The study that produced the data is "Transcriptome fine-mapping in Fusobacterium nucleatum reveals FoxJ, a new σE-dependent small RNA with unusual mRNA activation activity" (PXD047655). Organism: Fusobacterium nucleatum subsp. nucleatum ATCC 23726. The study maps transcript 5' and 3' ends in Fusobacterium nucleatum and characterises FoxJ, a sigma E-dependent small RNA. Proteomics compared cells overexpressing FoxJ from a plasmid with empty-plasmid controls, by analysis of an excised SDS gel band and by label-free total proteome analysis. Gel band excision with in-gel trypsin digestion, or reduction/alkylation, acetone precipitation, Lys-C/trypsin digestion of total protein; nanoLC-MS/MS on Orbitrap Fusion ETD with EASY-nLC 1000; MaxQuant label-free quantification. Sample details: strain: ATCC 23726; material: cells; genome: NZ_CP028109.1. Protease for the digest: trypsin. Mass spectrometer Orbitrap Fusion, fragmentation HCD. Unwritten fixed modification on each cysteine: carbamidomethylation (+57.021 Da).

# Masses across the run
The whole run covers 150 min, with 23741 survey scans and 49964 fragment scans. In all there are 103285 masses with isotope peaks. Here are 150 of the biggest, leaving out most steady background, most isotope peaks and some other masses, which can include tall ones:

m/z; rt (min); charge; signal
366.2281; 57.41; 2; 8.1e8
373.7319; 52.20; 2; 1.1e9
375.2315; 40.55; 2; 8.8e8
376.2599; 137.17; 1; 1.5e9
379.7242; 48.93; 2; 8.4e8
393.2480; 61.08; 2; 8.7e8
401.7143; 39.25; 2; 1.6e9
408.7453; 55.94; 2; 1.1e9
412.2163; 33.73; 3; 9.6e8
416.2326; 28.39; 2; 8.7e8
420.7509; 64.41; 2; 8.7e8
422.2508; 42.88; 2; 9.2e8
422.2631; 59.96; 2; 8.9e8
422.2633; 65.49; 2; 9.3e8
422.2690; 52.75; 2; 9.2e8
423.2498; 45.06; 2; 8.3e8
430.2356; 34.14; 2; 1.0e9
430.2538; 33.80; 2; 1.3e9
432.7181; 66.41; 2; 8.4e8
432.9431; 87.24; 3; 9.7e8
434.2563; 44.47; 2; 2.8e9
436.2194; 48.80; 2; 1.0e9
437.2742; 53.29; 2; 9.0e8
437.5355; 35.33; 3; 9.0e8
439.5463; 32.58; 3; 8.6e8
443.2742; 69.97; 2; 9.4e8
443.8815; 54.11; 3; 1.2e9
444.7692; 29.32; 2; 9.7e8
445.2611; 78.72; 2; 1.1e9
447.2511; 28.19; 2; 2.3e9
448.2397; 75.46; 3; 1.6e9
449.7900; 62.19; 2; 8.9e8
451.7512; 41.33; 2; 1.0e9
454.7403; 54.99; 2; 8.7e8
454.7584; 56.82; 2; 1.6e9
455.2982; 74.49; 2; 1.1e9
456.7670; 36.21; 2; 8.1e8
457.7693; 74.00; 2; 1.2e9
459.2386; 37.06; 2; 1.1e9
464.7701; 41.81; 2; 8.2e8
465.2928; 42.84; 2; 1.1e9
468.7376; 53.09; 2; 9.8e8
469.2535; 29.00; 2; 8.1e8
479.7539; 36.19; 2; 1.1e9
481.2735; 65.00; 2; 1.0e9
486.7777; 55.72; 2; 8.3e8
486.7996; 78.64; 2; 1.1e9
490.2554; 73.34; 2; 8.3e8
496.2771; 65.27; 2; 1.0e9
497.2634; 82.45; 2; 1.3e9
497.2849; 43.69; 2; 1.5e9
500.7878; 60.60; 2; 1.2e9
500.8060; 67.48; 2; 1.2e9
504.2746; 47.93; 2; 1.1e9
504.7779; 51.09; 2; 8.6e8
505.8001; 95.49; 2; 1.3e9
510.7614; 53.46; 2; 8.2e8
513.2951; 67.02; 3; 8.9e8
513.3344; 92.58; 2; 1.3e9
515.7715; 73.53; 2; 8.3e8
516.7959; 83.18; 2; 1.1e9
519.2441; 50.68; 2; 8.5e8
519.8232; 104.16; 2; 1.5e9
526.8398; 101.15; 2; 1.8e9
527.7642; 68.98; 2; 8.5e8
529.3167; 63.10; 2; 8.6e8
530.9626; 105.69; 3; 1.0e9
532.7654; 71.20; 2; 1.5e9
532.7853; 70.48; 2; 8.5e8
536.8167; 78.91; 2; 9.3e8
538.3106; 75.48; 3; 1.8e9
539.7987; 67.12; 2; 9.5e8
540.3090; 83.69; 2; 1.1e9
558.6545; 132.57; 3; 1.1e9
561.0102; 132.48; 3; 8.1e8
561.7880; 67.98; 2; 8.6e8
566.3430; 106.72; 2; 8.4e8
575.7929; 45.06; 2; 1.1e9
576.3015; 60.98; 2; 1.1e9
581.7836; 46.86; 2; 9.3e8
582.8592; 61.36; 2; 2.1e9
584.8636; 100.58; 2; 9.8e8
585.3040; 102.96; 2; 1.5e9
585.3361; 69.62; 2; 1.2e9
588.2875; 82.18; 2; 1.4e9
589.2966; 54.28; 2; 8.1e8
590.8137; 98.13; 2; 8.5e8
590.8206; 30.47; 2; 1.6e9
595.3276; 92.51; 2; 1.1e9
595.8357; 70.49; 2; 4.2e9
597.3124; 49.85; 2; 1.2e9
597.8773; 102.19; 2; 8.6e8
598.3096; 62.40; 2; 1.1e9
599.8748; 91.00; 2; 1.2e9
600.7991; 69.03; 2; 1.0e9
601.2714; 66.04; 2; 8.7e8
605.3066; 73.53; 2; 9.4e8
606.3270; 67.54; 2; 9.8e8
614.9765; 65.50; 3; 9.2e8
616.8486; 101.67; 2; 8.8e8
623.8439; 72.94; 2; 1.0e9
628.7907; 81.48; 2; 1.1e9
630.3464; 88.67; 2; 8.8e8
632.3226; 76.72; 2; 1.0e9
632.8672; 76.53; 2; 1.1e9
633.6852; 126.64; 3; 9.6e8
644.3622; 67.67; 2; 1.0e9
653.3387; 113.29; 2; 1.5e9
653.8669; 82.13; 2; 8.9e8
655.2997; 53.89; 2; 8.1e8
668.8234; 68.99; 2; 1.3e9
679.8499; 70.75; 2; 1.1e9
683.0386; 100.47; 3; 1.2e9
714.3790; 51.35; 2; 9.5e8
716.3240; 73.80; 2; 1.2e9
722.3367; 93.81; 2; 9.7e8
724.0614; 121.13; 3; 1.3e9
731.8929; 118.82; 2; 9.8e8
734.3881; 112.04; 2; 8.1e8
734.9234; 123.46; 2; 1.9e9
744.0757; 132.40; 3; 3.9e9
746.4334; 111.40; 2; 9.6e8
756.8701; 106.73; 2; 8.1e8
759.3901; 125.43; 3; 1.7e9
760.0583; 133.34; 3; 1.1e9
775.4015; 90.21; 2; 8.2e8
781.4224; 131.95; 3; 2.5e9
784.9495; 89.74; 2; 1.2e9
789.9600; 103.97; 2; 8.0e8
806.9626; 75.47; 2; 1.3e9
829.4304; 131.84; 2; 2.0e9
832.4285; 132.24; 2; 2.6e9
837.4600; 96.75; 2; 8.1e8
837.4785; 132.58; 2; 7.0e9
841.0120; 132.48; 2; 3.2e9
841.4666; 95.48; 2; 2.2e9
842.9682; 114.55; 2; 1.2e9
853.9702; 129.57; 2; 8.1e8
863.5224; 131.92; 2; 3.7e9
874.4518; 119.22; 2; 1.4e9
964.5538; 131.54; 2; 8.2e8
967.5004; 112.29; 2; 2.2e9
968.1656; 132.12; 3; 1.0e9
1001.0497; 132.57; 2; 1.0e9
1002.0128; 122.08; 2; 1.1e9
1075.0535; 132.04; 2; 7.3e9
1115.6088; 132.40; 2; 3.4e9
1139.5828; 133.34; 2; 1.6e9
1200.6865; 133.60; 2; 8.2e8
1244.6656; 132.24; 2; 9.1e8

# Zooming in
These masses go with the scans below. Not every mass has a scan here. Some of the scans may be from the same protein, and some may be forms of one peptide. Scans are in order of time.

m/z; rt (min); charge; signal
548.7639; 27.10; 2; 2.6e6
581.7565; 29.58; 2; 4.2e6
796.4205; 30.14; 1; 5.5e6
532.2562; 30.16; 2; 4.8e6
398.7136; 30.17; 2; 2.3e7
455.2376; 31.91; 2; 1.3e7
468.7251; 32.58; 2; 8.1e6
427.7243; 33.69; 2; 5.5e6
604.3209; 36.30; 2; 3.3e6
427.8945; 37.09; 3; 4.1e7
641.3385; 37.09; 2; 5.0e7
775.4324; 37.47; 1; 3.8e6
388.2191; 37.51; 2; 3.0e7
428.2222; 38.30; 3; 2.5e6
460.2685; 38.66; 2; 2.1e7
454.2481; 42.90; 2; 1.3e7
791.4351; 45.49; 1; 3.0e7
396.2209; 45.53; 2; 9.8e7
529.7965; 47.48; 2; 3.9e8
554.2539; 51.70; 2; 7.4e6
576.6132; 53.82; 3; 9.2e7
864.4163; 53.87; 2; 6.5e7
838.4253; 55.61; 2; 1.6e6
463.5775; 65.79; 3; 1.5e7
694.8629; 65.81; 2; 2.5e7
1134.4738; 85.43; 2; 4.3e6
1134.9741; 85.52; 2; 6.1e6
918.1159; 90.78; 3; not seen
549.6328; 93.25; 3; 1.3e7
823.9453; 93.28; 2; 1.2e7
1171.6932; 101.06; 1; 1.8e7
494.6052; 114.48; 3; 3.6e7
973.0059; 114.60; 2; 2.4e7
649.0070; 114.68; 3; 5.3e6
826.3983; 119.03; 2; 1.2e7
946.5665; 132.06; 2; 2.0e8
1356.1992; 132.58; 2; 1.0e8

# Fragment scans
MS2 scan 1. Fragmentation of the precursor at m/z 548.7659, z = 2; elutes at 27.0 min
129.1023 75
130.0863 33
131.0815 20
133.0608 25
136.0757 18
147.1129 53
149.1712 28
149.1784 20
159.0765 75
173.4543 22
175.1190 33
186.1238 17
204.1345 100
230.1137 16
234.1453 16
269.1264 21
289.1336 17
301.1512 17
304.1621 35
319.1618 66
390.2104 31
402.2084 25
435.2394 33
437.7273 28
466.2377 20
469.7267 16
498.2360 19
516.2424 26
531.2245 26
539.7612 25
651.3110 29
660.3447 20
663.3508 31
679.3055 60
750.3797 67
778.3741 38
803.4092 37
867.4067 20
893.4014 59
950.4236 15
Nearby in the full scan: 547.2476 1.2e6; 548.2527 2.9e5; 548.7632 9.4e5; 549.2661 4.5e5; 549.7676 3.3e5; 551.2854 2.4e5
Match: REETYVDGK - 0.80; else REETYVN[Deamidated]GK - 0.10
More than one peptide fits the precursor and some of the fragments.
Fragment annotation (first sequence): 129.1023 y1-H2O | 130.0863 y1-NH3 | 136.0757 immonium Y | 147.1129 y1 | 186.1238 y2-H2O | 204.1345 y2 | 269.1264 b2-NH3 | 301.1512 y3-H2O | 319.1618 y3 | 498.2360 b4-H2O | 516.2424 b4 | 539.7612 precursor-H2O(2+) | 651.3110 a5 | 679.3055 b5 | 750.3797 a6 | 778.3741 b6 | 893.4014 b7 | 950.4236 b8

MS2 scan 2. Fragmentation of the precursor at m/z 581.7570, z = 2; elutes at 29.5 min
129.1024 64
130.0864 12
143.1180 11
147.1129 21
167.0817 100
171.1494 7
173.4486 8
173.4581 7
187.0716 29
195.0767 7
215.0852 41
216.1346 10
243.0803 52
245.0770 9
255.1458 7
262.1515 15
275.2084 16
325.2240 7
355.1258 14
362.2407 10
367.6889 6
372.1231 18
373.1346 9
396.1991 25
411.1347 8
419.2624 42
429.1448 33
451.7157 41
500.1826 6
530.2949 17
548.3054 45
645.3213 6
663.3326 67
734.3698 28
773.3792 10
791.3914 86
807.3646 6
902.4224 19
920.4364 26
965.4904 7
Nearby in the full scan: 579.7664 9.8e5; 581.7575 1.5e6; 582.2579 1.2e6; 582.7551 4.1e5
Match: [Gln->pyro-Glu]-QMEGADEGSKK - 0.99
From: DUF5105 domain-containing protein (HMPREF0397_0338, D5RAV3)
Fragment annotation: 129.1024 y1-H2O | 130.0864 y1-NH3 | 147.1129 y1 | 187.0716 EG internal | 215.0852 a2 | 216.1346 SK internal | 243.0803 b2 | 245.0770 DE internal | 275.2084 y2 | 362.2407 y3 | 367.6889 y7(2+) | 372.1231 b3 | 373.1346 EGAD internal | 396.1991 y8(2+) | 411.1347 b4-H2O | 419.2624 y4 | 429.1448 b4 | 451.7157 y9-H2O(2+) | 500.1826 b5 | 530.2949 y5-H2O | 548.3054 y5 | 645.3213 y6-H2O | 663.3326 y6 | 734.3698 y7 | 773.3792 y8-H2O | 791.3914 y8 | 902.4224 y9-H2O | 920.4364 y9

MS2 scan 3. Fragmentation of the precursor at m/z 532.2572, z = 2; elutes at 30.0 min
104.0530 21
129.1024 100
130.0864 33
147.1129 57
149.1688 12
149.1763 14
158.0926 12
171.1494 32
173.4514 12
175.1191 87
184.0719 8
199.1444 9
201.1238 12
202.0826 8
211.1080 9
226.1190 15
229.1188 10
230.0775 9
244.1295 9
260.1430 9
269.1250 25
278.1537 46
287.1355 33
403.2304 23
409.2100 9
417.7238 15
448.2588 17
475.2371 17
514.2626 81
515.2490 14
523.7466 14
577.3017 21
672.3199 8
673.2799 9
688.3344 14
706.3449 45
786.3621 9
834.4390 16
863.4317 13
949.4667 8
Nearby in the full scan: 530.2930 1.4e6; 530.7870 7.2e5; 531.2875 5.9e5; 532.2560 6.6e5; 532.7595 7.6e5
Match: NDKEEGIMK - 0.99
From: MORN repeat protein (HMPREF0397_1486, D5RE51)
Fragment annotation: 104.0530 immonium M | 129.1024 y1-H2O | 130.0864 y1-NH3 | 147.1129 y1 | 202.0826 a2 | 230.0775 b2 | 244.1295 DK internal | 260.1430 y2-H2O | 278.1537 y2 | 409.2100 y7-NH3(2+) | 417.7238 y7(2+) | 448.2588 y4 | 475.2371 y8(2+) | 523.7466 precursor-NH3(2+) | 577.3017 y5 | 673.2799 b6 | 688.3344 y6-H2O | 706.3449 y6 | 786.3621 b7 | 834.4390 y7 | 949.4667 y8

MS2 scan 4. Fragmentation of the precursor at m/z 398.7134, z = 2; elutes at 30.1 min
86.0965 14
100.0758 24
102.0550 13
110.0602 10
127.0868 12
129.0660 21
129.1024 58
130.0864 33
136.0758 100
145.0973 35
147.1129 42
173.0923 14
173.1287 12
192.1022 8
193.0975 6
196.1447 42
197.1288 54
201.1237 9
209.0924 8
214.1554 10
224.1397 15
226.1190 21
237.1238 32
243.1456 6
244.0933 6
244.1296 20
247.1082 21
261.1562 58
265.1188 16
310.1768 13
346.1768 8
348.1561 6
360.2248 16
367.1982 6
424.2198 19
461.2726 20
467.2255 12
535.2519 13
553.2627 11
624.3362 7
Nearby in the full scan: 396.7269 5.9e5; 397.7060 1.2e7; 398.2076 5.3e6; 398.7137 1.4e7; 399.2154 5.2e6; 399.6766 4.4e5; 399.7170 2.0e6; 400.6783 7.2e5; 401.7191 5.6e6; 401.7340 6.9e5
Match: ATYTVNK - 0.99
From: DUF5105 domain-containing protein (HMPREF0397_0338, D5RAV3)
Fragment annotation: 129.1024 y1-H2O | 130.0864 y1-NH3 | 136.0758 immonium Y | 145.0973 a2 | 147.1129 y1 | 173.0923 b2 | 173.1287 TV-CO internal | 201.1237 TV internal | 237.1238 TY-CO internal | 243.1456 y2-H2O | 244.1296 y2-NH3 | 247.1082 TY-H2O internal | 261.1562 y2 | 265.1188 TY internal | 360.2248 y3 | 461.2726 y4 | 624.3362 y5

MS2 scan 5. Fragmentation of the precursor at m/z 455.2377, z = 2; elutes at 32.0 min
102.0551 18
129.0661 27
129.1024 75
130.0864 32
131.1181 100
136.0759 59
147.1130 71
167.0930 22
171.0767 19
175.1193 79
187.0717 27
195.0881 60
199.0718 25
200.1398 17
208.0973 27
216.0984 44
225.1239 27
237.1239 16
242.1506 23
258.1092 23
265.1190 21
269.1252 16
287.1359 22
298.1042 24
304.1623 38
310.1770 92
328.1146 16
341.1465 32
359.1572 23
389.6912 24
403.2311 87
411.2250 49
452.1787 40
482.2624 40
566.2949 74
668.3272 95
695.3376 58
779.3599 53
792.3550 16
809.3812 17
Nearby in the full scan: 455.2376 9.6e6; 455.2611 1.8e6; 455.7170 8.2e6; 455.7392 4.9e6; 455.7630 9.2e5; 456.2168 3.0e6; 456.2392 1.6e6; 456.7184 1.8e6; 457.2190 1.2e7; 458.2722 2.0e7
Match: LQGEATYK - 0.99
From: MORN repeat protein (HMPREF0397_1486, D5RE51)
Fragment annotation: 102.0551 immonium E | 129.1024 y1-H2O | 130.0864 y1-NH3 | 136.0759 immonium Y | 147.1130 y1 | 225.1239 b2-NH3 | 242.1506 b2 | 258.1092 GEA internal | 310.1770 y2 | 359.1572 GEAT internal | 389.6912 y7-H2O(2+) | 411.2250 y3 | 482.2624 y4 | 668.3272 y6 | 779.3599 y7-NH3
Looks chimeric with: TNEYVER, charge 2, m/z 455.72; its peaks: 175.1193 y1 | 216.0984 b2 | 304.1623 y2 | 403.2311 y3 | 566.2949 y4 | 695.3376 y5 | 809.3812 y6

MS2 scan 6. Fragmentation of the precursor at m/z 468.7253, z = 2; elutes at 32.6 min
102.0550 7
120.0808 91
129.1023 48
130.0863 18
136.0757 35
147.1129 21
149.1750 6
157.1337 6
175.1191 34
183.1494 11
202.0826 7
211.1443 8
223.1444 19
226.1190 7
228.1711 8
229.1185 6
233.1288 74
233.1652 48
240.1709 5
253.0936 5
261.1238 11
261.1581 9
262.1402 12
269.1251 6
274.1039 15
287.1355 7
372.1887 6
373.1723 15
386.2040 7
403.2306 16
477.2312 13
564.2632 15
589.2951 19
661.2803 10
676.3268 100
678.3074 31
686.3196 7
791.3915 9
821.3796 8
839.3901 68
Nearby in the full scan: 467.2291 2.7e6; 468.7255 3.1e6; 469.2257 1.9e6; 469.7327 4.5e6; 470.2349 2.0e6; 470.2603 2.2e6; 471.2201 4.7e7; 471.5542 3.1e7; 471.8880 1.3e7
Match: PYSGEVER - 0.99
From: MORN repeat protein (HMPREF0397_1486, D5RE51)
Fragment annotation: 102.0550 immonium E | 136.0757 immonium Y | 175.1191 y1 | 229.1185 EV internal | 233.1288 a2 | 261.1238 b2 | 274.1039 SGE internal | 287.1355 y2-NH3 | 373.1723 SGEV internal | 386.2040 y3-NH3 | 403.2306 y3 | 589.2951 y5 | 676.3268 y6 | 821.3796 y7-H2O | 839.3901 y7

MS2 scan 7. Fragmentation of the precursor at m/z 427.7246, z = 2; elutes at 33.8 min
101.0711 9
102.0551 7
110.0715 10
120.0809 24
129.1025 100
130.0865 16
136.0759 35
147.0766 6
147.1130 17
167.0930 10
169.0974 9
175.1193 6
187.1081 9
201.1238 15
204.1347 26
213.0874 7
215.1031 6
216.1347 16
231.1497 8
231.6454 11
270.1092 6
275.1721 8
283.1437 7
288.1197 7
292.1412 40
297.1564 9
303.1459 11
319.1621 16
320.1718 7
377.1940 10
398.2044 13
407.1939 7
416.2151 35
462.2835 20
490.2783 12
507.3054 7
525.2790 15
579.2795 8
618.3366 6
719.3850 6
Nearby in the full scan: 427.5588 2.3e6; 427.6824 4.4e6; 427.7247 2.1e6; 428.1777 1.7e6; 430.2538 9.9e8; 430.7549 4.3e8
Match: KFYPN[Deamidated]GK - 0.98
From: MORN repeat protein (HMPREF0397_1486, D5RE51)
Fragment annotation: 120.0809 immonium F | 129.1025 y1-H2O | 130.0865 y1-NH3 | 136.0759 immonium Y | 147.1130 y1 | 187.1081 y2-NH3 | 204.1347 y2 | 270.1092 PN[Deamidated]G internal | 319.1621 y3 | 398.2044 y4-H2O | 416.2151 y4 | 579.2795 y5

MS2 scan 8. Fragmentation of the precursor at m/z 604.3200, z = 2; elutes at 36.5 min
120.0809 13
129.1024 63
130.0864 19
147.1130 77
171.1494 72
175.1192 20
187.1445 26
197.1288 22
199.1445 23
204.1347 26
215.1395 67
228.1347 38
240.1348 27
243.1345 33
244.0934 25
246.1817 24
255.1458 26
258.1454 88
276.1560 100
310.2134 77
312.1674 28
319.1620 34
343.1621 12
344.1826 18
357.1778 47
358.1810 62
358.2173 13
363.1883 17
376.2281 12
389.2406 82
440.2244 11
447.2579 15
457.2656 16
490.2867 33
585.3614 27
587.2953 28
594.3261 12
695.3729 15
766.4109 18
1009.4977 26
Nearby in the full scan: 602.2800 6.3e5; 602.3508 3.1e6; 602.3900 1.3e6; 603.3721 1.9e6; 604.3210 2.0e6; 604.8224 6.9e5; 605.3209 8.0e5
Match: VVDQATFKN[Deamidated]GK - 0.99
From: MORN repeat protein (HMPREF0397_1486, D5RE51)
Fragment annotation: 120.0809 immonium F | 129.1024 y1-H2O | 130.0864 y1-NH3 | 147.1130 y1 | 171.1494 a2 | 199.1445 b2 | 204.1347 y2 | 319.1620 y3 | 343.1621 VDQ internal | 447.2579 y4 | 594.3261 y5 | 695.3729 y6 | 766.4109 y7 | 1009.4977 y9

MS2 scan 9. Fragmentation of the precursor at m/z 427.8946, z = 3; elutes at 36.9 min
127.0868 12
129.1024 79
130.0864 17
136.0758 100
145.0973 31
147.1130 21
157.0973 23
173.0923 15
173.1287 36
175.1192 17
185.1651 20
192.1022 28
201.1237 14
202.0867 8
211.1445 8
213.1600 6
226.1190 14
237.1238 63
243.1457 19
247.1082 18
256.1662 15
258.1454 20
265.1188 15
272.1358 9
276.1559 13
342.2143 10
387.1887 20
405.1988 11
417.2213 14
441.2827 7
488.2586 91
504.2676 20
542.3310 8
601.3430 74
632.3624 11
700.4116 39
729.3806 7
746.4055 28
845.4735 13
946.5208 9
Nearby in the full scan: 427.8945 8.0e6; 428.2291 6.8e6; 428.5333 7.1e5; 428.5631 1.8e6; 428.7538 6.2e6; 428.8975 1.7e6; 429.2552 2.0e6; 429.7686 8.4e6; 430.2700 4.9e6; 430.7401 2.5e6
Relative to scan 4, the neutral mass is about 485.25 Da heavier. Shared peaks include that scan's b2 and y1. Moved by the same mass: scan 4's y2 to 746.4055 (y6 here), y3 to 845.4735 (y7 here), y4 to 946.5208 (y8 here).
Match: ATYTVNKVEEK - 0.99
From: DUF5105 domain-containing protein (HMPREF0397_0338, D5RAV3)
Fragment annotation: 129.1024 y1-H2O | 130.0864 y1-NH3 | 136.0758 immonium Y | 145.0973 a2 | 147.1130 y1 | 173.0923 b2 | 258.1454 y2-H2O | 276.1559 y2 | 342.2143 VNK internal | 387.1887 y3-H2O | 405.1988 y3 | 441.2827 VNKV internal | 504.2676 y4 | 632.3624 y5 | 729.3806 y6-NH3 | 746.4055 y6 | 845.4735 y7 | 946.5208 y8
Looks chimeric with: GVVIAQNR, charge 2, m/z 428.75; its peaks: 157.0973 b2 | 175.1192 y1 | 256.1662 b3 | 417.2213 y3 | 488.2586 y4 | 601.3430 y5 | 700.4116 y6

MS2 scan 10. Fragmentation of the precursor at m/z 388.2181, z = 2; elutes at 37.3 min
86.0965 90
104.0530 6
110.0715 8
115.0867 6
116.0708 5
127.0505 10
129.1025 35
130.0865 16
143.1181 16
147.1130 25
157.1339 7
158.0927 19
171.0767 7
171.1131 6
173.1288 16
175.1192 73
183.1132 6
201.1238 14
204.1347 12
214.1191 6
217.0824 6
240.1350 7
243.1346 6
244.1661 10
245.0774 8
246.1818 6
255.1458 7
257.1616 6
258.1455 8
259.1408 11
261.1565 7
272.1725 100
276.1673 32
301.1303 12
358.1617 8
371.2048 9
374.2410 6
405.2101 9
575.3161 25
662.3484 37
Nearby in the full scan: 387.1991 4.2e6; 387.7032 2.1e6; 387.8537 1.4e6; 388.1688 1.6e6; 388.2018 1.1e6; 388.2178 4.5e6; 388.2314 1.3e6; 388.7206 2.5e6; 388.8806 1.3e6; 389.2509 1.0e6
Match: LSGIETR - 0.99
From: Glucokinase (HMPREF0397_1096, D5RD11)
Fragment annotation: 86.0965 immonium L/I | 143.1181 GI-CO internal | 158.0927 y1-NH3 | 171.1131 GI internal | 173.1288 a2 | 175.1192 y1 | 183.1132 b2-H2O | 201.1238 b2 | 240.1350 b3-H2O | 243.1346 IE internal | 258.1455 b3 | 259.1408 y2-NH3 | 276.1673 y2 | 405.2101 y3 | 575.3161 y5 | 662.3484 y6

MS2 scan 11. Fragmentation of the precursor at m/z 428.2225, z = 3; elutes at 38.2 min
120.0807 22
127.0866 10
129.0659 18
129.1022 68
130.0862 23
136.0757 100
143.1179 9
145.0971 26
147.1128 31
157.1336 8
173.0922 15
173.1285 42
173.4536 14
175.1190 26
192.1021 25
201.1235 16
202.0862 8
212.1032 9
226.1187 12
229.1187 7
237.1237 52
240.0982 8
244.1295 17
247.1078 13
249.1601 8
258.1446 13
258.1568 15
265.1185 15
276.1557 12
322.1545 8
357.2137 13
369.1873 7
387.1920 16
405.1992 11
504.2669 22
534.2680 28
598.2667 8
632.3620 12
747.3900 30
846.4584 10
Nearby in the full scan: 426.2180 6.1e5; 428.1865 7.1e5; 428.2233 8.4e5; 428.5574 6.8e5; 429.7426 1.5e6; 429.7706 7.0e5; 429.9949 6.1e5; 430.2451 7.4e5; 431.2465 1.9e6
Against scan 9, this peptide measures about 0.98 Da heavier. Recurring here: that scan's b2, y1, y2, y3, y4 and y5. Moved by the same mass: scan 9's y6 to 747.3900, y7 to 846.4584.
Match: ATYTVN[Deamidated]KVEEK - 0.99
From: DUF5105 domain-containing protein (HMPREF0397_0338, D5RAV3)
Fragment annotation: 129.1022 y1-H2O | 130.0862 y1-NH3 | 136.0757 immonium Y | 145.0971 a2 | 147.1128 y1 | 173.0922 b2 | 258.1446 y2-H2O | 276.1557 y2 | 357.2137 KVE internal | 387.1920 y3-H2O | 405.1992 y3 | 504.2669 y4 | 632.3620 y5 | 747.3900 y6 | 846.4584 y7

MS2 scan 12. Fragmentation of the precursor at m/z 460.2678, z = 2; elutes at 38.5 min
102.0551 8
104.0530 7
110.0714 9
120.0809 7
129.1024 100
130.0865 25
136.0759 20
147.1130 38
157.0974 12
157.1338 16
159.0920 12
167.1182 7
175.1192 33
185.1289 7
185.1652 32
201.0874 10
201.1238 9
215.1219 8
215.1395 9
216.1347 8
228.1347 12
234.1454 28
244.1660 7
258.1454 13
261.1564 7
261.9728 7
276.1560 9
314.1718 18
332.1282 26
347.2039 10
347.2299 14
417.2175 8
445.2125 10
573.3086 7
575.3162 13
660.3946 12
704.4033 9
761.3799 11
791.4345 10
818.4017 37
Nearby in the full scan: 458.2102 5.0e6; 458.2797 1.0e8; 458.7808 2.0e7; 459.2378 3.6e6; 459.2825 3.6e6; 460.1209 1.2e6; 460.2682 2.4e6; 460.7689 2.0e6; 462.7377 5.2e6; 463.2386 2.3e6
Match: KMAEIISK - 0.99
From: DUF5105 domain-containing protein (HMPREF0397_0338, D5RAV3)
Fragment annotation: 102.0551 immonium E | 104.0530 immonium M | 129.1024 y1-H2O | 130.0865 y1-NH3 | 147.1130 y1 | 216.1347 y2-H2O | 234.1454 y2 | 314.1718 AEI internal | 332.1282 MAE internal | 347.2299 y3 | 445.2125 MAEI internal | 573.3086 b5 | 660.3946 y6 | 791.4345 y7

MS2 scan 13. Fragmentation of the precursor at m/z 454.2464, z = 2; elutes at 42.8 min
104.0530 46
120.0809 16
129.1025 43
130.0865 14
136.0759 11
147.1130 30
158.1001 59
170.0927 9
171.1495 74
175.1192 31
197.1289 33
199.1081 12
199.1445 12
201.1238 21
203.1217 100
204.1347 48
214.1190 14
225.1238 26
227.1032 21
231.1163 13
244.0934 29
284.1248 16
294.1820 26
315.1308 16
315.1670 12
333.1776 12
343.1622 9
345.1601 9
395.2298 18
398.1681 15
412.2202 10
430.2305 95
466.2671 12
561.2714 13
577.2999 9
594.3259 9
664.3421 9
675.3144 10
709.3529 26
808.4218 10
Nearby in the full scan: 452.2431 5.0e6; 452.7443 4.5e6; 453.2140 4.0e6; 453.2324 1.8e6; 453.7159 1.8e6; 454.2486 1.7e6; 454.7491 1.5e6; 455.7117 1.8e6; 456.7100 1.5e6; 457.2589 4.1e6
Relative to scan 8, the neutral mass is about 300.15 Da lighter. Shared peaks include scan 8's b2 and y1. Moved by the same mass: that scan's y5 to 294.1820 (y2 here), y6 to 395.2298 (y3 here), y7 to 466.2671 (y4 here), y9 to 709.3529 (y6 here).
Match: VVDQATFK - 0.99
From: MORN repeat protein (HMPREF0397_1486, D5RE51)
Fragment annotation: 120.0809 immonium F | 129.1025 y1-H2O | 130.0865 y1-NH3 | 147.1130 y1 | 171.1495 a2 | 199.1445 b2 | 225.1238 y4-NH3(2+) | 294.1820 y2 | 315.1308 DQA internal | 343.1622 VDQ internal | 395.2298 y3 | 466.2671 y4 | 577.2999 y5-NH3 | 594.3259 y5 | 709.3529 y6 | 808.4218 y7

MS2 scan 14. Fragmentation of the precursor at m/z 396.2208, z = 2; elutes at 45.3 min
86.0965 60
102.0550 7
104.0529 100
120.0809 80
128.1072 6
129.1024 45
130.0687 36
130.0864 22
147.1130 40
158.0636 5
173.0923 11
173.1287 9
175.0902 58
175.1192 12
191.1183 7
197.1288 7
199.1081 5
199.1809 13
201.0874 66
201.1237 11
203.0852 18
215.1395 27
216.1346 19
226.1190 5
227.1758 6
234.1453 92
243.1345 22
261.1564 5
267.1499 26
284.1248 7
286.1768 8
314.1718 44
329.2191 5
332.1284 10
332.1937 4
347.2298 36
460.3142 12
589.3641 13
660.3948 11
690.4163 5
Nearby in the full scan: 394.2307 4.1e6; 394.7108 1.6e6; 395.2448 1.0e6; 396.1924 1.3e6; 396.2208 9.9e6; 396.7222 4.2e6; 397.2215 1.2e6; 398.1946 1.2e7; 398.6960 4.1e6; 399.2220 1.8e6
Relative to scan 12, this peptide measures about 128.09 Da lighter. The peaks in common include scan 12's y1, y2, y3 and y6.
Match: MAEIISK - 0.99
From: DUF5105 domain-containing protein (HMPREF0397_0338, D5RAV3)
Fragment annotation: 86.0965 immonium L/I | 102.0550 immonium E | 104.0529 immonium M | 129.1024 y1-H2O | 130.0864 y1-NH3 | 147.1130 y1 | 173.0923 AE-CO internal | 173.1287 IS-CO internal | 175.0902 a2 | 199.1809 II-CO internal | 201.0874 AE internal | 201.1237 IS internal | 203.0852 b2 | 215.1395 EI-CO internal | 216.1346 y2-H2O | 227.1758 II internal | 234.1453 y2 | 243.1345 EI internal | 286.1768 y5-H2O(2+) | 314.1718 AEI internal | 329.2191 y3-H2O | 332.1284 b3 | 347.2298 y3 | 460.3142 y4 | 660.3948 y6

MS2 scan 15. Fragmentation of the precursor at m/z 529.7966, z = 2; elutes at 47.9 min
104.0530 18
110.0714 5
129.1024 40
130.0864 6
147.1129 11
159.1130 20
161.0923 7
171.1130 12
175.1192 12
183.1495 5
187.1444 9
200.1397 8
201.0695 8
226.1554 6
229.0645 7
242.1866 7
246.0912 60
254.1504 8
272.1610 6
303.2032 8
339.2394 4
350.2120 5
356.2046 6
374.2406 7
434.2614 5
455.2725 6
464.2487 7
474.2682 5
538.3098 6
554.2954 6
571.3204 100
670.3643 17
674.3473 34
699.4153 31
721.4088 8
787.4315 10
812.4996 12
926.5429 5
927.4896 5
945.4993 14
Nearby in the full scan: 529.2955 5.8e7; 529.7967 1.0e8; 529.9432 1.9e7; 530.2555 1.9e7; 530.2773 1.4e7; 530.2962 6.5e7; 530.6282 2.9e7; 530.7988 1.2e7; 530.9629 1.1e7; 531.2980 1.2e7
Match: IGTLGNEAGVK - 0.99
From: Glucokinase (HMPREF0397_1096, D5RD11)
Fragment annotation: 129.1024 y1-H2O | 130.0864 y1-NH3 | 147.1129 y1 | 171.1130 b2 | 254.1504 b3-H2O | 272.1610 b3 | 303.2032 y3 | 374.2406 y4 | 464.2487 y10-H2O(2+) | 674.3473 y7 | 787.4315 y8 | 927.4896 y10-H2O | 945.4993 y10
Looks chimeric with: MNIKPIGER, charge 2, m/z 529.30; its peaks: 175.1192 y1 | 246.0912 b2 | 474.2682 y4 | 571.3204 y5 | 699.4153 y6 | 812.4996 y7 | 926.5429 y8

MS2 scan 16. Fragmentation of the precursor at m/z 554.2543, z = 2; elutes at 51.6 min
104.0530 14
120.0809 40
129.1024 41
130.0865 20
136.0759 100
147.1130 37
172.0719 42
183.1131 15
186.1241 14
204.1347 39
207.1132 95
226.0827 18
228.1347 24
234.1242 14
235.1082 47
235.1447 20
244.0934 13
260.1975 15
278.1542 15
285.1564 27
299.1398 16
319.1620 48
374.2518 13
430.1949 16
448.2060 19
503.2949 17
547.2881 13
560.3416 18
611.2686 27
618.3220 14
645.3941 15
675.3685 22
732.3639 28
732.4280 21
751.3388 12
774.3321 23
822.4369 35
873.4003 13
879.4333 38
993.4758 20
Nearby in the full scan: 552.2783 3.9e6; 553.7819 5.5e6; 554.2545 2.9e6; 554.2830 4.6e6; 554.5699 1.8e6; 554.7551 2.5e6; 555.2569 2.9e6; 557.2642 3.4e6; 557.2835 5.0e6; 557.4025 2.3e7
Match: AYVYYEN[Deamidated]GK - 0.99
From: MORN repeat protein (HMPREF0397_1486, D5RE51)
Fragment annotation: 129.1024 y1-H2O | 130.0865 y1-NH3 | 136.0759 immonium Y | 147.1130 y1 | 186.1241 y2-H2O | 204.1347 y2 | 207.1132 a2 | 235.1082 b2 | 319.1620 y3 | 430.1949 y4-H2O | 448.2060 y4 | 611.2686 y5 | 774.3321 y6 | 873.4003 y7

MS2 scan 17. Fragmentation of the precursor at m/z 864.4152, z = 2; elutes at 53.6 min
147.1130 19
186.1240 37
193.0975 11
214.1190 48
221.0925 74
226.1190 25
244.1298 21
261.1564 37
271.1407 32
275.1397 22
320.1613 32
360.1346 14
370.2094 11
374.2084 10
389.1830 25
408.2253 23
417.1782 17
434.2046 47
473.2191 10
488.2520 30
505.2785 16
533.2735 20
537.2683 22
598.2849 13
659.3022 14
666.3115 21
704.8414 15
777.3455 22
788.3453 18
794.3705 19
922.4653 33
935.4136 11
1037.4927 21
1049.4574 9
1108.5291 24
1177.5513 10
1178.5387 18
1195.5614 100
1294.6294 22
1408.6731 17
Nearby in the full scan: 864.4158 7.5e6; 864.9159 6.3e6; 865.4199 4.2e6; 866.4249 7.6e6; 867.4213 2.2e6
Match: YGVNVSADKQEEFNK - 0.99
From: DUF5105 domain-containing protein (HMPREF0397_0338, D5RAV3)
Fragment annotation: 147.1130 y1 | 186.1240 VN-CO internal | 193.0975 a2 | 214.1190 VN internal | 221.0925 b2 | 244.1298 y2-NH3 | 261.1564 y2 | 271.1407 GVN internal | 320.1613 b3 | 370.2094 GVNV internal | 408.2253 y3 | 417.1782 b4-NH3 | 434.2046 b4 | 505.2785 a5 | 533.2735 b5 | 537.2683 y4 | 598.2849 y10(2+) | 666.3115 y5 | 704.8414 y12(2+) | 777.3455 y6-NH3 | 794.3705 y6 | 922.4653 y7 | 1037.4927 y8 | 1108.5291 y9 | 1177.5513 y10-H2O | 1178.5387 y10-NH3 | 1195.5614 y10 | 1294.6294 y11 | 1408.6731 y12

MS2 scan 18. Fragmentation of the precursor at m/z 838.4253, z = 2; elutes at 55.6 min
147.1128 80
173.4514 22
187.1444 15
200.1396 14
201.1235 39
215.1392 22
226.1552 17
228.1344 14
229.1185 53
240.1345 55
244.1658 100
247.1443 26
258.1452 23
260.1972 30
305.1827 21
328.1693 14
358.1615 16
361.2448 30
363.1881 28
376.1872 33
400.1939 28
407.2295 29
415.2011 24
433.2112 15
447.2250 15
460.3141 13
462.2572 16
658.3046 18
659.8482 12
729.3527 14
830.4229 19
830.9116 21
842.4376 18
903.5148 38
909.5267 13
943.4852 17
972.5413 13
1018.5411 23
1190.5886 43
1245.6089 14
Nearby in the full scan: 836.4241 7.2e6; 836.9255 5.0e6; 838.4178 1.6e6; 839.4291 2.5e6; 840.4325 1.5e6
Match: VEEKGDN[Deamidated]SELNVTIK - 0.95; else VEEKGDNSELN[Deamidated]VTIK - 0.05
These differ only in where the modification sits.
From: DUF5105 domain-containing protein (HMPREF0397_0338, D5RAV3)
Fragment annotation (first sequence): 147.1128 y1 | 201.1235 a2 | 229.1185 b2 | 260.1972 y2 | 358.1615 b3 | 361.2448 y3 | 460.3141 y4 | 658.3046 b6 | 659.8482 y12(2+) | 903.5148 y8 | 1018.5411 y9 | 1190.5886 y11

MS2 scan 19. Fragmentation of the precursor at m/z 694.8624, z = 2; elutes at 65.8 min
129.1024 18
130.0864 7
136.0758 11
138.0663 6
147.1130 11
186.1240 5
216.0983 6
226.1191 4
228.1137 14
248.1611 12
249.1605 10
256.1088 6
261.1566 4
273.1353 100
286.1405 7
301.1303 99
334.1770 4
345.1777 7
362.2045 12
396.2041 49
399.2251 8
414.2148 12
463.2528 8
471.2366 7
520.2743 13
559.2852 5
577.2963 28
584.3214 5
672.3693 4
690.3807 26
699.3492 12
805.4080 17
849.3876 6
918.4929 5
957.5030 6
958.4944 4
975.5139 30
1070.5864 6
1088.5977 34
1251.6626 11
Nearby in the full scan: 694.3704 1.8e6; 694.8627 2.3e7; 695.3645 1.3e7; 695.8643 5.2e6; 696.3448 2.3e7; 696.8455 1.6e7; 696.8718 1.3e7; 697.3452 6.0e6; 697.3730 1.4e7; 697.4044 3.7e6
Match: HYIGIDLGGTNTK - 0.99
From: Glucokinase (HMPREF0397_1096, D5RD11)
Fragment annotation: 129.1024 y1-H2O | 130.0864 y1-NH3 | 136.0758 immonium Y | 147.1130 y1 | 216.0983 TN internal | 248.1611 y2 | 273.1353 a2 | 286.1405 GID internal | 301.1303 b2 | 334.1770 YIG internal | 345.1777 y3-NH3 | 362.2045 y3 | 396.2041 b3-H2O | 399.2251 IGID internal | 414.2148 b3 | 463.2528 y4 | 471.2366 b4 | 520.2743 y5 | 559.2852 y6-H2O | 577.2963 y6 | 584.3214 b5 | 672.3693 y7-H2O | 690.3807 y7 | 699.3492 b6 | 805.4080 y8 | 918.4929 y9 | 957.5030 y10-H2O | 958.4944 y10-NH3 | 975.5139 y10 | 1070.5864 y11-H2O | 1088.5977 y11 | 1251.6626 y12

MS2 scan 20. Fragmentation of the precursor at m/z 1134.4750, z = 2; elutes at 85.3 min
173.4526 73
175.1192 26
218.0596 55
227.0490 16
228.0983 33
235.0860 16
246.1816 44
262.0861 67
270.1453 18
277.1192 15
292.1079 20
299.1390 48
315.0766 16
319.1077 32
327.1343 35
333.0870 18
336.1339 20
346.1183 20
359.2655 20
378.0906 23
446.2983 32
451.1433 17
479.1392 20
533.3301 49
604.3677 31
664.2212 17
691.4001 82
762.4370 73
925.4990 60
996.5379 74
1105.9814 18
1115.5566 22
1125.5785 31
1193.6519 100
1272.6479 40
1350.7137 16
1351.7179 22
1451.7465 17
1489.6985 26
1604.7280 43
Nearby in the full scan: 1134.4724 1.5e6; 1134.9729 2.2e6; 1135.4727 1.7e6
Match: TCGCGQN[Deamidated]GCFEAYASASSLVK - 0.99
From: Glucokinase (HMPREF0397_1096, D5RD11)
Fragment annotation: 218.0596 CG internal | 246.1816 y2 | 262.0861 b2 | 277.1192 FE internal | 319.1077 b3 | 333.0870 N[Deamidated]GC internal | 346.1183 CGQ internal | 359.2655 y3 | 378.0906 CGC internal | 446.2983 y4 | 451.1433 a4 | 479.1392 b4 | 533.3301 y5 | 604.3677 y6 | 664.2212 b6 | 691.4001 y7 | 762.4370 y8 | 925.4990 y9 | 996.5379 y10 | 1125.5785 y11 | 1272.6479 y12 | 1489.6985 y14 | 1604.7280 y15

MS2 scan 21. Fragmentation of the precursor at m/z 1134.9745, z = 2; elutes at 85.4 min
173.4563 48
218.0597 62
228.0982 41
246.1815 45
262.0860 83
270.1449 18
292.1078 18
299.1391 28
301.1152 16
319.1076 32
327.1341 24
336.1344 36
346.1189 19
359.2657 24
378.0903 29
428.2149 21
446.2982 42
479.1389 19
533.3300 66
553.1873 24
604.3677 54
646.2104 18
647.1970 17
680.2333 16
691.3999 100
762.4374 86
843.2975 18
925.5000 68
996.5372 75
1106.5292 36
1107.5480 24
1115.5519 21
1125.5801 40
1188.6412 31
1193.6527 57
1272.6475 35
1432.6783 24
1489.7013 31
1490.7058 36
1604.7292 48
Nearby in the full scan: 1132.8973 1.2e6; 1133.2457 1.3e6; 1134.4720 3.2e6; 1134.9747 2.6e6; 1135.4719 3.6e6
Match: TCGCGQN[Deamidated]GCFEAYASASSLVK with an M+1 precursor - 0.90
From: Glucokinase (HMPREF0397_1096, D5RD11)
Fragment annotation: 218.0597 CG internal | 246.1815 y2 | 262.0860 b2 | 301.1152 GQN[Deamidated] internal | 319.1076 b3 | 346.1189 CGQ internal | 359.2657 y3 | 378.0903 CGC internal | 446.2982 y4 | 479.1389 b4 | 533.3300 y5 | 604.3677 y6 | 646.2104 b6-H2O | 647.1970 b6-NH3 | 691.3999 y7 | 762.4374 y8 | 925.5000 y9 | 996.5372 y10 | 1125.5801 y11 | 1272.6475 y12 | 1432.6783 y13 | 1489.7013 y14 | 1490.7058 y14 13C | 1604.7292 y15

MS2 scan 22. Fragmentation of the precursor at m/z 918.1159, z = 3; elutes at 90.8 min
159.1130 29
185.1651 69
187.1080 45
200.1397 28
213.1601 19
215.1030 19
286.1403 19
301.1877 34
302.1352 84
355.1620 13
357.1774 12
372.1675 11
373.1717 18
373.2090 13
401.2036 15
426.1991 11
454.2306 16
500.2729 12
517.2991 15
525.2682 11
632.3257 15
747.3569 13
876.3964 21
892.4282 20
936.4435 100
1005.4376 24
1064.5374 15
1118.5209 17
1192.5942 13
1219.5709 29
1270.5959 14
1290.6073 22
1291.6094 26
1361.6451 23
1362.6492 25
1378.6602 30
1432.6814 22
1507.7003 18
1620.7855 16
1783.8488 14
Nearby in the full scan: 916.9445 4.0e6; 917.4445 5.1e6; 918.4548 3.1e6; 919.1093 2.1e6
Match: LVGN[Deamidated]GDGELLYLEGEQKPYSGEVER - 0.90
From: MORN repeat protein (HMPREF0397_1486, D5RE51)
Fragment annotation: 185.1651 a2 | 213.1601 b2 | 286.1403 GEV internal | 373.1717 SGEV internal | 892.4282 y15(2+) | 936.4435 y8 | 1064.5374 y9 | 1192.5942 y10 | 1270.5959 y23(2+) | 1361.6451 y12-NH3 | 1362.6492 y12-NH3 13C | 1378.6602 y12 | 1507.7003 y13 | 1620.7855 y14 | 1783.8488 y15

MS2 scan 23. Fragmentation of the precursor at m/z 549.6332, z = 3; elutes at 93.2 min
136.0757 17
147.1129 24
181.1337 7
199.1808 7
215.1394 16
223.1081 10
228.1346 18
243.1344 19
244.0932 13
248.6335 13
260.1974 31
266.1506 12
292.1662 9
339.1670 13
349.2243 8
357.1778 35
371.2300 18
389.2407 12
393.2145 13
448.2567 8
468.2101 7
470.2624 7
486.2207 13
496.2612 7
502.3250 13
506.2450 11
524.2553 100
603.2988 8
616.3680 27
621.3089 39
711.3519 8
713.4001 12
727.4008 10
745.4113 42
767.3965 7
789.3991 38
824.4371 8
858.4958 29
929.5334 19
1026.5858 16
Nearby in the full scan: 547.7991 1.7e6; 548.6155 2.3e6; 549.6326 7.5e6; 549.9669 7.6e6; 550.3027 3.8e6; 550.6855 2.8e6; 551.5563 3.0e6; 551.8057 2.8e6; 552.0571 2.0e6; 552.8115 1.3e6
Match: KYTMPPALENLEIK - 0.99
From: Glucokinase (HMPREF0397_1096, D5RD11)
Fragment annotation: 136.0757 immonium Y | 147.1129 y1 | 215.1394 LE-CO internal | 228.1346 NL internal | 243.1344 LE internal | 244.0932 EN internal | 260.1974 y2 | 266.1506 PPA internal | 292.1662 b2 | 339.1670 LEN-H2O internal | 357.1778 LEN internal | 371.2300 y3-H2O | 389.2407 y3 | 393.2145 b3 | 470.2624 LENL internal | 486.2207 ENLE internal | 496.2612 a4 | 502.3250 y4 | 506.2450 b4-H2O | 524.2553 b4 | 603.2988 b5-H2O | 616.3680 y5 | 621.3089 b5 | 727.4008 y6-H2O | 745.4113 y6 | 789.3991 b7 | 858.4958 y7 | 929.5334 y8 | 1026.5858 y9

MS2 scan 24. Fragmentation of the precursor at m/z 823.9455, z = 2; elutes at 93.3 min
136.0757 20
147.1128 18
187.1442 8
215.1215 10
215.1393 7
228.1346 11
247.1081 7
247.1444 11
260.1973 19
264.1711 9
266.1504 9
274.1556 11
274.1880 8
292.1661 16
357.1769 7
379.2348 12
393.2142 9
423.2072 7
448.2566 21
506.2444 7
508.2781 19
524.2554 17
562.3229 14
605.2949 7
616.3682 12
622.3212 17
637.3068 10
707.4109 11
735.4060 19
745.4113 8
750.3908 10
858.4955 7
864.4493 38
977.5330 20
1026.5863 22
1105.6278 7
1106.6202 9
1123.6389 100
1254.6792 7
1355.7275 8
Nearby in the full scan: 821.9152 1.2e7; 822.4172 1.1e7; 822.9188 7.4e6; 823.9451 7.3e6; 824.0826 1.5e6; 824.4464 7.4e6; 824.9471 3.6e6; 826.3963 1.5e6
Same neutral mass as scan 23, at another charge and at about the same time. The peaks in common include that scan's b3, b4, y1, y2, y5, y6, y7 and y9.
Match: KYTMPPALENLEIK - 0.99
From: Glucokinase (HMPREF0397_1096, D5RD11)
Fragment annotation: 136.0757 immonium Y | 147.1128 y1 | 228.1346 NL internal | 260.1973 y2 | 264.1711 a2 | 266.1504 PPA internal | 274.1556 b2-H2O | 292.1661 b2 | 357.1769 LEN internal | 379.2348 PPAL internal | 393.2142 b3 | 506.2444 b4-H2O | 508.2781 PPALE internal | 524.2554 b4 | 562.3229 y10(2+) | 616.3682 y5 | 622.3212 PPALEN internal | 745.4113 y6 | 858.4955 y7 | 1026.5863 y9 | 1105.6278 y10-H2O | 1106.6202 y10-NH3 | 1123.6389 y10 | 1254.6792 y11 | 1355.7275 y12

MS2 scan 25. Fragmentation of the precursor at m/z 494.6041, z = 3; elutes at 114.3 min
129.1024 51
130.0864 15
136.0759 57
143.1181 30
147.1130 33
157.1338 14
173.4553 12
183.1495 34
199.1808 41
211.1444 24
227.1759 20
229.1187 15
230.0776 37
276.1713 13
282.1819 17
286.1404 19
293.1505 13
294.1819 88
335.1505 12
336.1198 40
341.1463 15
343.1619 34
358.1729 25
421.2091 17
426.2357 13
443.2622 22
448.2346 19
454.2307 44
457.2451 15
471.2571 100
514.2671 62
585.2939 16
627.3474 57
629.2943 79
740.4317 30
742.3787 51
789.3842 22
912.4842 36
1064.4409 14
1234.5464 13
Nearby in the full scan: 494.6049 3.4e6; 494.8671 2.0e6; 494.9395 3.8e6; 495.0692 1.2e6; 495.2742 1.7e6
Match: unassigned

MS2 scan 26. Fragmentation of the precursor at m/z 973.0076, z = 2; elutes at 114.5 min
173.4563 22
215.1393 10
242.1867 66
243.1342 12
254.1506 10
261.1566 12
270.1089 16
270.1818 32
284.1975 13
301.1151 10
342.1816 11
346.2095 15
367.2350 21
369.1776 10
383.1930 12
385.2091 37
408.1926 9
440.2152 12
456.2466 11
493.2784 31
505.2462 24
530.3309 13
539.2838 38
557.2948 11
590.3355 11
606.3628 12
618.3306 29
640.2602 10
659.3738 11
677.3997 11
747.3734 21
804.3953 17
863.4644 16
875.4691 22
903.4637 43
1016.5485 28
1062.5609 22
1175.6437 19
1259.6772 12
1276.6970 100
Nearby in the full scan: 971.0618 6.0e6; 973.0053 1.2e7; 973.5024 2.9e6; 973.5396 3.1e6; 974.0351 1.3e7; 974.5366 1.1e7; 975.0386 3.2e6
Match: IENDANIIAQGEAIFGAAK - 0.90
From: Glucokinase (HMPREF0397_1096, D5RD11)
Fragment annotation: 215.1393 a2 | 243.1342 b2 | 346.2095 y4 | 493.2784 y5 | 606.3628 y6 | 640.2602 b6-NH3 | 677.3997 y7 | 863.4644 y9 | 1062.5609 y11 | 1175.6437 y12

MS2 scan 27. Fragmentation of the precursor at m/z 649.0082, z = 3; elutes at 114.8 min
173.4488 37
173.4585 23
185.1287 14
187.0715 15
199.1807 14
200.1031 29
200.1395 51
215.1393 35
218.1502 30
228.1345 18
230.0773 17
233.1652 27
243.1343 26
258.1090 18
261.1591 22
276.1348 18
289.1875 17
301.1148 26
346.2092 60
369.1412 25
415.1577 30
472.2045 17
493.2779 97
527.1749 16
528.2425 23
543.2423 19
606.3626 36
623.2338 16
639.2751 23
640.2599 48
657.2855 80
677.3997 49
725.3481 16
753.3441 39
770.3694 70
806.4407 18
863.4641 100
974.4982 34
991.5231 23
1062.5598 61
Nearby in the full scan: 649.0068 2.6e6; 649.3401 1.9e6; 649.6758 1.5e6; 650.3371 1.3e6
Same neutral mass as scan 26, in a different charge state and at about the same time. Recurring here: that scan's b2, y4, y5, y6, y7, y9 and y11.
Match: IENDANIIAQGEAIFGAAK - 0.99
From: Glucokinase (HMPREF0397_1096, D5RD11)
Fragment annotation: 185.1287 IA internal | 187.0715 DA internal | 200.1031 AQ internal | 200.1395 y2-H2O | 215.1393 a2 | 218.1502 y2 | 228.1345 NI internal | 230.0773 ND internal | 233.1652 IF-CO internal | 243.1343 b2 | 258.1090 GEA internal | 261.1591 IF internal | 276.1348 FGA internal | 289.1875 y3 | 301.1148 NDA internal | 346.2092 y4 | 415.1577 NDAN internal | 472.2045 b4 | 493.2779 y5 | 543.2423 b5 | 606.3626 y6 | 639.2751 b6-H2O | 640.2599 b6-NH3 | 657.2855 b6 | 677.3997 y7 | 753.3441 b7-NH3 | 770.3694 b7 | 806.4407 y8 | 863.4641 y9 | 974.4982 y10-NH3 | 991.5231 y10 | 1062.5598 y11

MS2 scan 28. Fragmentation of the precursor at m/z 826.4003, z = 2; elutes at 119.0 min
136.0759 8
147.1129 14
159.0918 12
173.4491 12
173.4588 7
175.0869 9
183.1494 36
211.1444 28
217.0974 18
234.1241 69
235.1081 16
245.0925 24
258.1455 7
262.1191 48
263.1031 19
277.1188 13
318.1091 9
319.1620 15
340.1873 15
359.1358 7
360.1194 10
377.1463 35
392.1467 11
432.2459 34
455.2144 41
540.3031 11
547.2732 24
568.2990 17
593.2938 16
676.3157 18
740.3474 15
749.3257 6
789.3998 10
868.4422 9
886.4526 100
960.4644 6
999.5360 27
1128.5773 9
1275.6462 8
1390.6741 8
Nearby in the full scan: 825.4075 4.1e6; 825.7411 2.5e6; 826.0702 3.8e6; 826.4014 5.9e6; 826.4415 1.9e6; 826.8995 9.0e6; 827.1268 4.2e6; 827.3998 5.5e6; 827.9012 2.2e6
Match: NFDFELPLEDLGDK - 0.70; else NFDFELPIEDLGDK - 0.30
These differ only by I and L, which have the same mass.
From: Single-stranded-DNA-specific exonuclease RecJ (recJ, D5RDI9)
Fragment annotation (first sequence): 147.1129 y1 | 183.1494 LP-CO internal | 211.1444 LP internal | 234.1241 a2 | 235.1081 FD-CO internal | 245.0925 b2-NH3 | 262.1191 b2 | 263.1031 FD internal | 277.1188 FE internal | 319.1620 y3 | 340.1873 ELP internal | 359.1358 b3-H2O | 360.1194 b3-NH3 | 377.1463 b3 | 392.1467 DFE internal | 432.2459 y4 | 455.2144 PLED internal | 547.2732 y5 | 568.2990 PLEDL internal | 676.3157 y6 | 789.3998 y7 | 868.4422 y8-H2O | 886.4526 y8 | 999.5360 y9 | 1128.5773 y10 | 1275.6462 y11

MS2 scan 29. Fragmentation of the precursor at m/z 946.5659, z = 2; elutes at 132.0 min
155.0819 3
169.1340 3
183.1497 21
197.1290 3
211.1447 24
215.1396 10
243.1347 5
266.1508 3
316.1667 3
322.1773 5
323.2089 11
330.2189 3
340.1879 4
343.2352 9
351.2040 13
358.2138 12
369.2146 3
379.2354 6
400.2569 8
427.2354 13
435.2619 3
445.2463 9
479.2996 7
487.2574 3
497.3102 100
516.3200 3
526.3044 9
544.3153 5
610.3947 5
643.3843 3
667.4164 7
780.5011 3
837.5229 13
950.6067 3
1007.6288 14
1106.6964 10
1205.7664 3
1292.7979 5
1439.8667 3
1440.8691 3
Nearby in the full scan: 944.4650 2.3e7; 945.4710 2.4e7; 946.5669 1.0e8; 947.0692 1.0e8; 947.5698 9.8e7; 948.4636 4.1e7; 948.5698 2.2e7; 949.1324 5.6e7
Match: EIPLFSVVGIGIGIPGPVK - 0.99
From: Glucokinase (HMPREF0397_1096, D5RD11)
Fragment annotation: 155.0819 PG internal | 169.1340 PV-CO internal | 183.1497 IP-CO internal | 197.1290 PV internal | 211.1447 IP internal | 215.1396 a2 | 243.1347 b2 | 322.1773 b3-H2O | 340.1879 b3 | 343.2352 y3 | 351.2040 PGPV internal | 358.2138 PLF internal | 400.2569 y4 | 435.2619 b4-H2O | 445.2463 PLFS internal | 497.3102 y5 | 544.3153 PLFSV internal | 610.3947 y6 | 643.3843 PLFSVV internal | 667.4164 y7 | 780.5011 y8 | 837.5229 y9 | 950.6067 y10 | 1007.6288 y11 | 1106.6964 y12 | 1205.7664 y13 | 1292.7979 y14 | 1439.8667 y15 | 1440.8691 y15 13C

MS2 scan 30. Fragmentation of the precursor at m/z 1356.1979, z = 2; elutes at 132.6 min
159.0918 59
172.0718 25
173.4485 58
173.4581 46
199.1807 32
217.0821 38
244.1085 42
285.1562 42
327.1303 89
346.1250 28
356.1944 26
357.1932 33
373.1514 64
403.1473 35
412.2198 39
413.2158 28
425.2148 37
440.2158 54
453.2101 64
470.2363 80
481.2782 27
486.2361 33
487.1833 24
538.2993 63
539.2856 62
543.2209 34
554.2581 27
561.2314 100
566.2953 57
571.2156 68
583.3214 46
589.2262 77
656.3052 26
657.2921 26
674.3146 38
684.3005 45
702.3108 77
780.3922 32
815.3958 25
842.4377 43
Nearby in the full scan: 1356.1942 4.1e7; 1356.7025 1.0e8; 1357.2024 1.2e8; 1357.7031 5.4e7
Match: SEEGWIITNPNDIVSATLGGAGNLIGL - 0.60; else none of these - 0.40
From: DUF5105 domain-containing protein (HMPREF0397_0338, D5RAV3), if the peptide is right
Fragment annotation: 159.0918 immonium W | 217.0821 b2 | 285.1562 GNL internal | 327.1303 PND internal | 346.1250 b3 | 356.1944 AGNL internal | 357.1932 GWI internal | 373.1514 EGW internal | 403.1473 b4 | 440.2158 PNDI internal | 486.2361 EGWI internal | 539.2856 PNDIV internal | 561.2314 a5 | 571.2156 b5-H2O | 589.2262 b5 | 674.3146 a6 | 684.3005 b6-H2O | 702.3108 b6 | 815.3958 b7

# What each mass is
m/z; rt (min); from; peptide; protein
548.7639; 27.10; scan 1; REETYVDGK (uncertain); -
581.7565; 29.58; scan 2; [Gln->pyro-Glu]-QMEGADEGSKK; DUF5105 domain-containing protein (D5RAV3)
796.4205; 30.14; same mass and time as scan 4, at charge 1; ATYTVNK; DUF5105 domain-containing protein (D5RAV3)
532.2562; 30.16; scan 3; NDKEEGIMK; MORN repeat protein (D5RE51)
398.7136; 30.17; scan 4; ATYTVNK; DUF5105 domain-containing protein (D5RAV3)
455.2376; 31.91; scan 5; LQGEATYK; MORN repeat protein (D5RE51)
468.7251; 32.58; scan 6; PYSGEVER; MORN repeat protein (D5RE51)
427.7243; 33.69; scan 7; KFYPN[Deamidated]GK; MORN repeat protein (D5RE51)
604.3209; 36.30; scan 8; VVDQATFKN[Deamidated]GK; MORN repeat protein (D5RE51)
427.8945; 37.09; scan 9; ATYTVNKVEEK; DUF5105 domain-containing protein (D5RAV3)
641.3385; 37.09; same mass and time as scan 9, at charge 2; ATYTVNKVEEK; DUF5105 domain-containing protein (D5RAV3)
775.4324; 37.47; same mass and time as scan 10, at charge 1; LSGIETR; Glucokinase (D5RD11)
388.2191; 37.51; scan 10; LSGIETR; Glucokinase (D5RD11)
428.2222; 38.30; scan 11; ATYTVN[Deamidated]KVEEK; DUF5105 domain-containing protein (D5RAV3)
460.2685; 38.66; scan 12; KMAEIISK; DUF5105 domain-containing protein (D5RAV3)
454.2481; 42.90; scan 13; VVDQATFK; MORN repeat protein (D5RE51)
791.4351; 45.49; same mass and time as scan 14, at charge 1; MAEIISK; DUF5105 domain-containing protein (D5RAV3)
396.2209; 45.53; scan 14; MAEIISK; DUF5105 domain-containing protein (D5RAV3)
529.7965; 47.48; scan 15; IGTLGNEAGVK; Glucokinase (D5RD11)
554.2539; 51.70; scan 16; AYVYYEN[Deamidated]GK; MORN repeat protein (D5RE51)
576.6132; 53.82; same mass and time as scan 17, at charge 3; YGVNVSADKQEEFNK; DUF5105 domain-containing protein (D5RAV3)
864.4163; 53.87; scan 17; YGVNVSADKQEEFNK; DUF5105 domain-containing protein (D5RAV3)
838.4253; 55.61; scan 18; VEEKGDN[Deamidated]SELNVTIK (site uncertain); DUF5105 domain-containing protein (D5RAV3)
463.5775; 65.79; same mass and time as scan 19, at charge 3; HYIGIDLGGTNTK; Glucokinase (D5RD11)
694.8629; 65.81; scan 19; HYIGIDLGGTNTK; Glucokinase (D5RD11)
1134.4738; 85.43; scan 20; TCGCGQN[Deamidated]GCFEAYASASSLVK; Glucokinase (D5RD11)
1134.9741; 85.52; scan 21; TCGCGQN[Deamidated]GCFEAYASASSLVK with an M+1 precursor; Glucokinase (D5RD11)
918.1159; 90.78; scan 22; LVGN[Deamidated]GDGELLYLEGEQKPYSGEVER; MORN repeat protein (D5RE51)
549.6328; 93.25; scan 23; KYTMPPALENLEIK; Glucokinase (D5RD11)
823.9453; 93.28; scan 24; KYTMPPALENLEIK; Glucokinase (D5RD11)
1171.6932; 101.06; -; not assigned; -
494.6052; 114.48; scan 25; not assigned; -
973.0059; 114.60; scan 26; IENDANIIAQGEAIFGAAK; Glucokinase (D5RD11)
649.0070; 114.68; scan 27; IENDANIIAQGEAIFGAAK; Glucokinase (D5RD11)
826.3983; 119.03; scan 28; NFDFELPLEDLGDK (I or L uncertain); recJ
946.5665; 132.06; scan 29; EIPLFSVVGIGIGIPGPVK; Glucokinase (D5RD11)
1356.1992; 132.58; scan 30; SEEGWIITNPNDIVSATLGGAGNLIGL (uncertain); DUF5105 domain-containing protein (D5RAV3), if the peptide is right

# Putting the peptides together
- Scans 2, 4, 9, 11, 12, 14, 17 and 18: 7 peptides of DUF5105 domain-containing protein (HMPREF0397_0338, D5RAV3). These scans cover residues 43-82 and 101-115 of its 170 residues. Scan 30 may belong here too.
- Scans 3, 5, 6, 7, 8, 13, 16 and 22: 8 peptides of MORN repeat protein (HMPREF0397_1486, D5RE51). These scans cover residues 28-52, 74-82, 173-179, 188-196, 204-211 and 228-238 of its 241 residues.
- Scans 10, 15, 19, 20, 21, 23, 24, 26, 27 and 29: 7 peptides of Glucokinase (HMPREF0397_1096, D5RD11). These scans cover residues 3-15, 58-76, 102-127, 173-193 and 284-308 of its 315 residues.